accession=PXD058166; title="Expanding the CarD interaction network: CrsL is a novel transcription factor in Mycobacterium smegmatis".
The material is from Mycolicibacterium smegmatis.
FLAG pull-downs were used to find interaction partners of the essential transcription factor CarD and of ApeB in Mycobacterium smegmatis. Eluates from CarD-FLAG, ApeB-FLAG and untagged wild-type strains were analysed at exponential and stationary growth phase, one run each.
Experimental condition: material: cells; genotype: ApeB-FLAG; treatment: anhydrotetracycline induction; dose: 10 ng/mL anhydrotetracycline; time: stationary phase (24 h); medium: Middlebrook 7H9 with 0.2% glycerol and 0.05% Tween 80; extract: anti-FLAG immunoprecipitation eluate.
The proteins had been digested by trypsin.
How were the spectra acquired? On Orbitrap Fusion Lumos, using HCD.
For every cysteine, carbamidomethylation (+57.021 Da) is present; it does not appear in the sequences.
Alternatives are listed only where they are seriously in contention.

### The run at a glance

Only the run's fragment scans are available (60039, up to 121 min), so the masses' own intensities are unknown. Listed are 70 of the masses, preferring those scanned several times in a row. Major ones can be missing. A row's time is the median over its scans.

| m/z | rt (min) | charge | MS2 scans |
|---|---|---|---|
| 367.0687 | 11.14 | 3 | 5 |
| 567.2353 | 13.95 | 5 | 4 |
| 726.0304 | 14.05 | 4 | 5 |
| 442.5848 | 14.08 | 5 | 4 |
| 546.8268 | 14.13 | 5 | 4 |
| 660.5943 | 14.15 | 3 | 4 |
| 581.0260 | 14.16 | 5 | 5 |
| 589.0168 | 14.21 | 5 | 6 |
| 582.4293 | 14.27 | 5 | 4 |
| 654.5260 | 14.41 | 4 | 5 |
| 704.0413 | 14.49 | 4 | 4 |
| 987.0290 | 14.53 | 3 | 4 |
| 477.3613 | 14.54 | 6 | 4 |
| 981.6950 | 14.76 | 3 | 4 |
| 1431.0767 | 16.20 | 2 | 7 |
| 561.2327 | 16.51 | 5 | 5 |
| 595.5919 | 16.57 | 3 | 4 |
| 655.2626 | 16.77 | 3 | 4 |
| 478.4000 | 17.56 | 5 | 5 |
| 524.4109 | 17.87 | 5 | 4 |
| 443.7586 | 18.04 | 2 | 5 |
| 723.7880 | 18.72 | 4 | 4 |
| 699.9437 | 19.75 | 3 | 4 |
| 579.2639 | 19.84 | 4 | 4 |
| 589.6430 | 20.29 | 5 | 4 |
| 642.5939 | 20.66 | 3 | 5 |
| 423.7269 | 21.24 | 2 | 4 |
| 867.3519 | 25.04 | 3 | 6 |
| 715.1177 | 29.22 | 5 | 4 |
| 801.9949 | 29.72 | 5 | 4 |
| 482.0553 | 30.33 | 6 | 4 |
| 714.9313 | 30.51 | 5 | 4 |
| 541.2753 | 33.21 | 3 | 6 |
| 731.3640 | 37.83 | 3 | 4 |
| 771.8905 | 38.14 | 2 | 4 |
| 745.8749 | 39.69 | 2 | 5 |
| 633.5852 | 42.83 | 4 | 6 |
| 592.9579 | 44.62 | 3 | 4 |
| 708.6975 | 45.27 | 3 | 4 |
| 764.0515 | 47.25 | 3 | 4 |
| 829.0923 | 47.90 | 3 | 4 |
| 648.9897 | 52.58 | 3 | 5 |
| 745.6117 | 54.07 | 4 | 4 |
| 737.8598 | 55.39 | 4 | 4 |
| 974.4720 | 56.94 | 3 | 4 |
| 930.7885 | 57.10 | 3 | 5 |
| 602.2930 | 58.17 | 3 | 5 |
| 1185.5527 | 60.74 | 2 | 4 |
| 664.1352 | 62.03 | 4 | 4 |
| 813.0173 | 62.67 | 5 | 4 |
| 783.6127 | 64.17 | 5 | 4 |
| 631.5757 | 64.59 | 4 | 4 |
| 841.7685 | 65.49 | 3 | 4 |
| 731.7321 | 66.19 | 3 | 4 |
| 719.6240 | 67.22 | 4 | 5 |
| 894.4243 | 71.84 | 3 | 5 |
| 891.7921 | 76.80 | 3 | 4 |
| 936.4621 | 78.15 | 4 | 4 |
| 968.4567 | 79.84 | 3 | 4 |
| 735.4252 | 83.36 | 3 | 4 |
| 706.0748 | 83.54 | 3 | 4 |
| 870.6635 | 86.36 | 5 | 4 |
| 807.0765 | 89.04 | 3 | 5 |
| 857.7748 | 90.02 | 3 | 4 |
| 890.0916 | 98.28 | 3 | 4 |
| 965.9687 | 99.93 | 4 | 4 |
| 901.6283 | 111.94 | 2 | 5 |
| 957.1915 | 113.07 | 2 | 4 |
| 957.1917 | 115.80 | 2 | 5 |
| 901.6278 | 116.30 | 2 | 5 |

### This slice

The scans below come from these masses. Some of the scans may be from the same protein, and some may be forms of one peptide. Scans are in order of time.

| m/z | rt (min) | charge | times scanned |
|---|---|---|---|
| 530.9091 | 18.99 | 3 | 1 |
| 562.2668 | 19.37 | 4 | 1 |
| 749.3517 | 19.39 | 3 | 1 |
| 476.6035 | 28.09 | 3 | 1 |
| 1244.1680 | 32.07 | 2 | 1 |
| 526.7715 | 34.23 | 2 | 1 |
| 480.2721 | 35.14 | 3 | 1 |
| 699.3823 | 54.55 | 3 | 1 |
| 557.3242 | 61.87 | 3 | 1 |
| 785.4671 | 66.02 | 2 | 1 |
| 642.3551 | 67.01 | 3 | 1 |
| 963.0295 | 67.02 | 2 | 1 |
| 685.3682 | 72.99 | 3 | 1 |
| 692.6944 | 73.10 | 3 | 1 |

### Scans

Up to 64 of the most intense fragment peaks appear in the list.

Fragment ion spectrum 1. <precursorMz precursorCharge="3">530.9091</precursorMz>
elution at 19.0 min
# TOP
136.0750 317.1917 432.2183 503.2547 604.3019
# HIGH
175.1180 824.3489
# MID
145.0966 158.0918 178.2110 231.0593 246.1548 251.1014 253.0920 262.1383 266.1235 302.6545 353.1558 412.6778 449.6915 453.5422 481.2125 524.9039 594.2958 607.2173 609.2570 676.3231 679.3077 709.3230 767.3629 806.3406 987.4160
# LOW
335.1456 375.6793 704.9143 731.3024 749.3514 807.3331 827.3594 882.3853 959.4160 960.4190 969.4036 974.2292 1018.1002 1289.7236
Annotation: y5 503.2547, y6 604.3019, immonium Y 136.0750, y4 432.2183, y3 317.1917, b7 824.3489, y1 175.1180, b6 709.3230, b4 481.2125, p-H2O^3 524.9039, b5 594.2958, b8 987.4160, internal QH 266.1235, b3 353.1558, b7^2 412.6778, y2 246.1548, y7 767.3629, internal DD 231.0593, y6^2 302.6545, y12-H2O^2 679.3077, y1-NH3 158.0918, b7-H2O 806.3406, b3-H2O 335.1456, y8 882.3853, y7-H2O 749.3514, b8-H2O 969.4036, a8+i 960.4190, a8 959.4160
Interpretation: SQHQLDDYTADAAR (prob. 99%)

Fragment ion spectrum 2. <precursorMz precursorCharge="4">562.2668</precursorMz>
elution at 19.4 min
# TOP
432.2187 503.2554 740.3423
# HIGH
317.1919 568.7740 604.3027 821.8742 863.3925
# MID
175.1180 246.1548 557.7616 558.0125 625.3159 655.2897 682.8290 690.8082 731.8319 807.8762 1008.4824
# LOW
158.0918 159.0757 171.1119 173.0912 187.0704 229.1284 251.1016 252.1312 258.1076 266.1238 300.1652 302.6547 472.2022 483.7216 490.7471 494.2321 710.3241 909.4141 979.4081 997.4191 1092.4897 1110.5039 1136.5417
Compared with scan 1, the neutral mass is about 655.33 Da heavier. Recurring here: scan 1's y1, y2, y3, y4, y5, y6 and y6^2. Shifted by that mass, divided by the ion's charge: that scan's b3 to 1008.4824 (b9 here), b4 to 1136.5417 (b10 here), b7^2 to 740.3423 (b13^2 here).
Annotation: b13^2 740.3423, y5 503.2554, y4 432.2187, y3 317.1919, b10^2 568.7740, y6 604.3027, b14^2 821.8742, b15-H2O^2 863.3925, b12^2 682.8290, p-NH3^4 558.0125, b9 1008.4824, p-H2O^4 557.7616, b13-NH3^2 731.8319, b11^2 625.3159, y1 175.1180, y2 246.1548, b2 171.1119, y6^2 302.6547, internal HQLD 494.2321, internal AD 187.0704, y5^2 252.1312, internal TA 173.0912, y9-H2O 979.4081, internal QLDD 472.2022, y2-NH3 229.1284, y1-NH3 158.0918, b10 1136.5417, internal AD-CO 159.0757, internal ADA 258.1076, internal QH 266.1238, y9 997.4191, y10-H2O 1092.4897, y10 1110.5039, y3-NH3 300.1652
Interpretation: VAAERESQHQLDDYTADAAR (prob. 99%)

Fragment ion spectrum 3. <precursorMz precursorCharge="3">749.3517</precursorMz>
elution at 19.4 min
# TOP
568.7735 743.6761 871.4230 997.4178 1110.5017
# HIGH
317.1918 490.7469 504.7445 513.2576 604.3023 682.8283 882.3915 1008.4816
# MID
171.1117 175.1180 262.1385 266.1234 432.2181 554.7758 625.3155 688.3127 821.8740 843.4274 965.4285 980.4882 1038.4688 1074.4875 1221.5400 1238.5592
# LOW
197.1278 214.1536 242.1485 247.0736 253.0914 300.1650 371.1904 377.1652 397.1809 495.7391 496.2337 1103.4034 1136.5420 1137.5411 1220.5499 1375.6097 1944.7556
Same neutral mass as scan 2, in a different charge state and at about the same time. Shared peaks include scan 2's b12^2, b14^2, y1, y3, y4, y6, y9 and y10.
Annotation: b10^2 568.7735, y10 1110.5017, y9 997.4178, b8 871.4230, p-NH3^3 743.6761, b9 1008.4816, y3 317.1918, b9^2 504.7445, y8 882.3915, b12^2 682.8283, y6 604.3023, b11^2 625.3155, y11 1238.5592, y18^2 1038.4688, y12^2 688.3127, b17^2 965.4285, y1 175.1180, a8 843.4274, y11-NH3 1221.5400, a9 980.4882, b14^2 821.8740, internal QH 266.1234, y4 432.2181, b2 171.1117, b9-NH3^2 496.2337, b9-H2O^2 495.7391, b3 242.1485, y11-H2O 1220.5499, a3 214.1536, y12 1375.6097, b10+i 1137.5411, b10 1136.5420, y3-NH3 300.1650, b4 371.1904
Interpretation: VAAERESQHQLDDYTADAAR (prob. 99%)

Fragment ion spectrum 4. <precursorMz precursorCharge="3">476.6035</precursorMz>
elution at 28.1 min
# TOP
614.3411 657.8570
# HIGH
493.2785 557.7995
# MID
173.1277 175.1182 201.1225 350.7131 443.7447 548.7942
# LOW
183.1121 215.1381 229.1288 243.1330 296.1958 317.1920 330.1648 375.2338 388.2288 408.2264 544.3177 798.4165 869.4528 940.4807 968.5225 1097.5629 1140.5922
Annotation: y13^2 657.8570, y12^2 614.3411, y11^2 557.7995, y10^2 493.2785, y7^2 350.7131, a2 173.1277, b2 201.1225, y9^2 443.7447, y11-H2O^2 548.7942, y1 175.1182, internal IE 243.1330, y9-NH3 869.4528, y6 544.3177, internal IE-CO 215.1381, b3-H2O 296.1958, y4 388.2288, y8^2 408.2264, internal SIE 330.1648, y8-NH3 798.4165, y10-NH3 968.5225, b2-H2O 183.1121, y11-NH3 1097.5629, y2-NH3 229.1288, y3 317.1920
Interpretation: ISIEVADRGVAAAR (prob. 99%)

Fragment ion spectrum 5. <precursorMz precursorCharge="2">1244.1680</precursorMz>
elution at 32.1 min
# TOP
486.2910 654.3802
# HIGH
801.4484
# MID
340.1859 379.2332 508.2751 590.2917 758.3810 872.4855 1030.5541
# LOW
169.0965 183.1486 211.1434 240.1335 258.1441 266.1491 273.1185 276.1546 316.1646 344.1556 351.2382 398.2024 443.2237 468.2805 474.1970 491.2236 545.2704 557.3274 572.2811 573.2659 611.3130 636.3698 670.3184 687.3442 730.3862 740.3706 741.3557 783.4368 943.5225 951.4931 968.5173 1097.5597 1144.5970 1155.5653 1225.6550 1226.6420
Annotation: none made
Interpretation: no reliable match

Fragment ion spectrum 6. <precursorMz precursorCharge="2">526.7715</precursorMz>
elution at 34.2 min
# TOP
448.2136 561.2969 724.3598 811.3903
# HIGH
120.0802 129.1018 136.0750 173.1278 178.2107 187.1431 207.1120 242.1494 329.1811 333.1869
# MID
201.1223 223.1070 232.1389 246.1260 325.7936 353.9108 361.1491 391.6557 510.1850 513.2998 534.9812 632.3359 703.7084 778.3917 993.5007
Annotation: y7 811.3903, y5 561.2969, y6 724.3598, y4 448.2136, y3 333.1869, b3 242.1494, immonium Y 136.0750, b4 329.1811, internal LS-CO 173.1278, internal LS 201.1223
Interpretation: GALSYLDASR (prob. 99%)

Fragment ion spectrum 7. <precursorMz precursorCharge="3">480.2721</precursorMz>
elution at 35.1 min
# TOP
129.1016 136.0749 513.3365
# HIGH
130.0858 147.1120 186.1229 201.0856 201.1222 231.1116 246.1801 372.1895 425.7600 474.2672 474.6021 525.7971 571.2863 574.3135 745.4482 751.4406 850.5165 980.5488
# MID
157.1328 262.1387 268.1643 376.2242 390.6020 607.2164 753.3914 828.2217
Annotation: y5 513.3365, y1-H2O 129.1016, y10^2 525.7971, p-H2O^3+i 474.6021, p-H2O^3 474.2672, y1-NH3 130.0858, y1 147.1120, b5-H2O 571.2863, y8 850.5165, internal AE 201.0856, y7 751.4406, y8^2 425.7600, internal VT 201.1222, b3-NH3 372.1895, y2 246.1801, y7^2 376.2242, internal PGI 268.1643
Interpretation: QFLAEVTHPGIVK (prob. 99%)

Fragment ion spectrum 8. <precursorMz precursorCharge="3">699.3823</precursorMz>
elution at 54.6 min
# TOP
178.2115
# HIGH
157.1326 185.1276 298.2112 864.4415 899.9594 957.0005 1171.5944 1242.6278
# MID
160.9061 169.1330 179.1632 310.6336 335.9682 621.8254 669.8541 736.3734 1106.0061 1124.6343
Annotation: b2 185.1276, y11 1242.6278, y10 1171.5944, y17^2 899.9594, a2 157.1326, y16^2 864.4415, b3 298.2112, y12-NH3^2 669.8541
Interpretation: LALAATAELAGTADELKFYK (prob. 90%)

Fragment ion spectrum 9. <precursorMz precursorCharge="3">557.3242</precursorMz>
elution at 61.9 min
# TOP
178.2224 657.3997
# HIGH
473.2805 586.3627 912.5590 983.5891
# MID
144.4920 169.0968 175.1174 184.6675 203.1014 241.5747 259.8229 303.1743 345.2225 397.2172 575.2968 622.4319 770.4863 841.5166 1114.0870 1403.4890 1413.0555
Annotation: y6 657.3997, y4 473.2805, y5 586.3627, y9 912.5590, y10 983.5891, y3 345.2225, y8 841.5166, y1 175.1174, b2 203.1014, y7 770.4863
Interpretation: TTTAVNVAAALALQGLR (prob. 99%)

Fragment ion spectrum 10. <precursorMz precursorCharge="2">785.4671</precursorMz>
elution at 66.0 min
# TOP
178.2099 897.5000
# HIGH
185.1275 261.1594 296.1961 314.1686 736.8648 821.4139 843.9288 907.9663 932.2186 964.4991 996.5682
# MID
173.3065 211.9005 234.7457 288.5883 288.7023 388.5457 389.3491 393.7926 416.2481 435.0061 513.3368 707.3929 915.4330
Annotation: y9 897.5000, b3-H2O 296.1961, y10 996.5682, y5 513.3368
Interpretation: LSLFLVPTDAPGLVK (prob. 60%)

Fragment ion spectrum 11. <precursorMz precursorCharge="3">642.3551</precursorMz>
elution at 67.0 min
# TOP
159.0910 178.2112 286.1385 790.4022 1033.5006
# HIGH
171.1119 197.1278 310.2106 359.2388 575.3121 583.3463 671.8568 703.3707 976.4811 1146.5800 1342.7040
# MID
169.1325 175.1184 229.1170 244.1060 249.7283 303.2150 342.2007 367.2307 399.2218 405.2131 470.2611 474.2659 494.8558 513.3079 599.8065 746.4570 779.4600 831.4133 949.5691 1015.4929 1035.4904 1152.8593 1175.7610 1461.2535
Annotation: y7 790.4022, y9 1033.5006, b3 286.1385, immonium W 159.0910, y6 703.3707, y5 575.3121, y10 1146.5800, y8 976.4811, y3 359.2388, b2 171.1119, y12^2 671.8568, b6 583.3463, y12 1342.7040, internal PV 197.1278, internal PVL 310.2106, internal PV-CO 169.1325, internal DLI 342.2007, b10 949.5691, b4 399.2218, internal GW 244.1060, y9-H2O 1015.4929, b8 779.4600, internal DL 229.1170, y4 474.2659, y1 175.1184, internal PVLG 367.2307
Interpretation: VADLIAPVLGWSQTDIAR (prob. 99%)

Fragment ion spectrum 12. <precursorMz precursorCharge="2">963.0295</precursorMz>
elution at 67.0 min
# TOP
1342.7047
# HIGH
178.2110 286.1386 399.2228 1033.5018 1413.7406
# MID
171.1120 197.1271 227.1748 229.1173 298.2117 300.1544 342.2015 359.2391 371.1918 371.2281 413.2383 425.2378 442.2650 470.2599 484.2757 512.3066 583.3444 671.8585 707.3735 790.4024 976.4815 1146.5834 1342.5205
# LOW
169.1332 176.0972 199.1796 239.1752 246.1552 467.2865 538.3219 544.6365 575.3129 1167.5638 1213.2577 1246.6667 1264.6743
Same neutral mass as scan 11, in a different charge state and at about the same time. Recurring here: scan 11's y3, y5, y7, y8, y9, y10, y12 and y12^2.
Annotation: y12 1342.7047, y13 1413.7406, y9 1033.5018, b3 286.1386, b4 399.2228, y7 790.4024, internal ADLI 413.2383, y10 1146.5834, a4 371.2281, y8 976.4815, internal ADL 300.1544, internal DLI 342.2015, b6 583.3444, b2 171.1120, y3 359.2391, b5 512.3066, internal LIA 298.2117, y12^2 671.8585, internal DL 229.1173, internal PV 197.1271, internal LI 227.1748, y13^2 707.3735, y5 575.3129, internal PV-CO 169.1332, y2 246.1552, internal LI-CO 199.1796
Interpretation: VADLIAPVLGWSQTDIAR (prob. 99%)

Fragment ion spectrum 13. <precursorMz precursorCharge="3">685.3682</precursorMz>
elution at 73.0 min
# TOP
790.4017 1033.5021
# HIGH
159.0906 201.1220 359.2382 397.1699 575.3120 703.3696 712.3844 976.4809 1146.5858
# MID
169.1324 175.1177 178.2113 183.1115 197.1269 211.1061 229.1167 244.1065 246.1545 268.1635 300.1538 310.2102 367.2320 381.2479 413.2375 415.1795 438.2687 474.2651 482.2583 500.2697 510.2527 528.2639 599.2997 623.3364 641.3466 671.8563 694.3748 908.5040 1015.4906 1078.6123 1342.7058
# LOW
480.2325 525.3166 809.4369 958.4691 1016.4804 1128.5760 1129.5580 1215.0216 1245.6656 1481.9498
Relative to scan 12, the neutral mass is about 129.04 Da heavier. Recurring here: scan 12's y3, y5, y7, y8, y9, y10, y12 and y12^2. Shifted by that mass: that scan's b2 to 300.1538 (b3 here), b3 to 415.1795 (b4 here), b4 to 528.2639 (b5 here), b5 to 641.3466 (b6 here), b6 to 712.3844 (b7 here).
Annotation: y7 790.4017, y9 1033.5021, immonium W 159.0906, y8 976.4809, y6 703.3696, y5 575.3120, y10 1146.5858, b4-H2O 397.1699, a2 201.1220, b7 712.3844, y3 359.2382, y12^2 671.8563, internal PV-CO 169.1324, y4 474.2651, b5-H2O 510.2527, b9 908.5040, b6 641.3466, y11^2 623.3364, b2 229.1167, b5 528.2639, internal PV 197.1269, b7-H2O 694.3748, b3 300.1538, y2 246.1545, y12 1342.7058, internal IAPV 381.2479, y1 175.1177, internal PVLG 367.2320, internal PVL 310.2102, internal ADLI 413.2375, internal GW 244.1065, internal APV 268.1635, b11 1078.6123, y9-H2O 1015.4906, a5 500.2697, b4 415.1795, b2-H2O 211.1061, y10-H2O 1128.5760, y9-NH3 1016.4804, y8-H2O 958.4691, y8-NH3^2 480.2325, b8 809.4369, y10-NH3 1129.5580
Interpretation: EVADLIAPVLGWSQTDIAR (prob. 99%)

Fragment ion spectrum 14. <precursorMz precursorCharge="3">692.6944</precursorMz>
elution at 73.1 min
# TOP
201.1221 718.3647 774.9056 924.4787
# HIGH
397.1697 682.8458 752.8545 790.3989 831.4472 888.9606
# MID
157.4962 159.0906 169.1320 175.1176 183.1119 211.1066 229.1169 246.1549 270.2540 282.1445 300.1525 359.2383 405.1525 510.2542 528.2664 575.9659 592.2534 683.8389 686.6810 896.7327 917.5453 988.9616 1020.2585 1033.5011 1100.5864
Annotation: none made
Interpretation: unassigned

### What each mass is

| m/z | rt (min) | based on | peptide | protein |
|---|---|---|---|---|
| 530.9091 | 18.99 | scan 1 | SQHQLDDYTADAAR | Glycerol-3-phosphate dehydrogenase (A0R730) |
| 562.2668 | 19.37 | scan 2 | VAAERESQHQLDDYTADAAR | Glycerol-3-phosphate dehydrogenase (A0R730) |
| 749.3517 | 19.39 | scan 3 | VAAERESQHQLDDYTADAAR | Glycerol-3-phosphate dehydrogenase (A0R730) |
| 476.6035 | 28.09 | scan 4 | ISIEVADRGVAAAR | Glycerol-3-phosphate dehydrogenase (A0R730) |
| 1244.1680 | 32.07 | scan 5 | no label | - |
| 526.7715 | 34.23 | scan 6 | GALSYLDASR | Soj family protein (A0R7J4) |
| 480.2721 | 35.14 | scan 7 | QFLAEVTHPGIVK | pknG |
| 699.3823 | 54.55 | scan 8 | LALAATAELAGTADELKFYK | pknG |
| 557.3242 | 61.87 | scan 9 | TTTAVNVAAALALQGLR | Soj family protein (A0R7J4) |
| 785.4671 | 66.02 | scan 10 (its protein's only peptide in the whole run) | LSLFLVPTDAPGLVK (uncertain) | Acyl-CoA dehydrogenase fadE12 (A0QPB3), if the peptide is right (rests on one peptide) |
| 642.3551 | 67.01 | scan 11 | VADLIAPVLGWSQTDIAR | Glycerol-3-phosphate dehydrogenase (A0R730) |
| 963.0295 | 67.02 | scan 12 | VADLIAPVLGWSQTDIAR | Glycerol-3-phosphate dehydrogenase (A0R730) |
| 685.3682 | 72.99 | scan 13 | EVADLIAPVLGWSQTDIAR | Glycerol-3-phosphate dehydrogenase (A0R730) |
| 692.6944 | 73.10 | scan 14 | no label | - |

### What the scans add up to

- Scans 1, 2, 3, 4, 11, 12 and 13: 5 peptides of Glycerol-3-phosphate dehydrogenase (MSMEG_6761, A0R730). These scans cover residues 496-528 and 537-556 of its 568 residues.
- Scans 6 and 9: 2 peptides of Soj family protein (MSMEG_6939, A0R7J4). These scans cover residues 79-95 and 302-311 of its 323 residues.
- Scans 7 and 8: 2 peptides of Serine/threonine-protein kinase PknG (pknG, A0QQK3). These scans cover residues 210-222 and 584-603 of its 760 residues.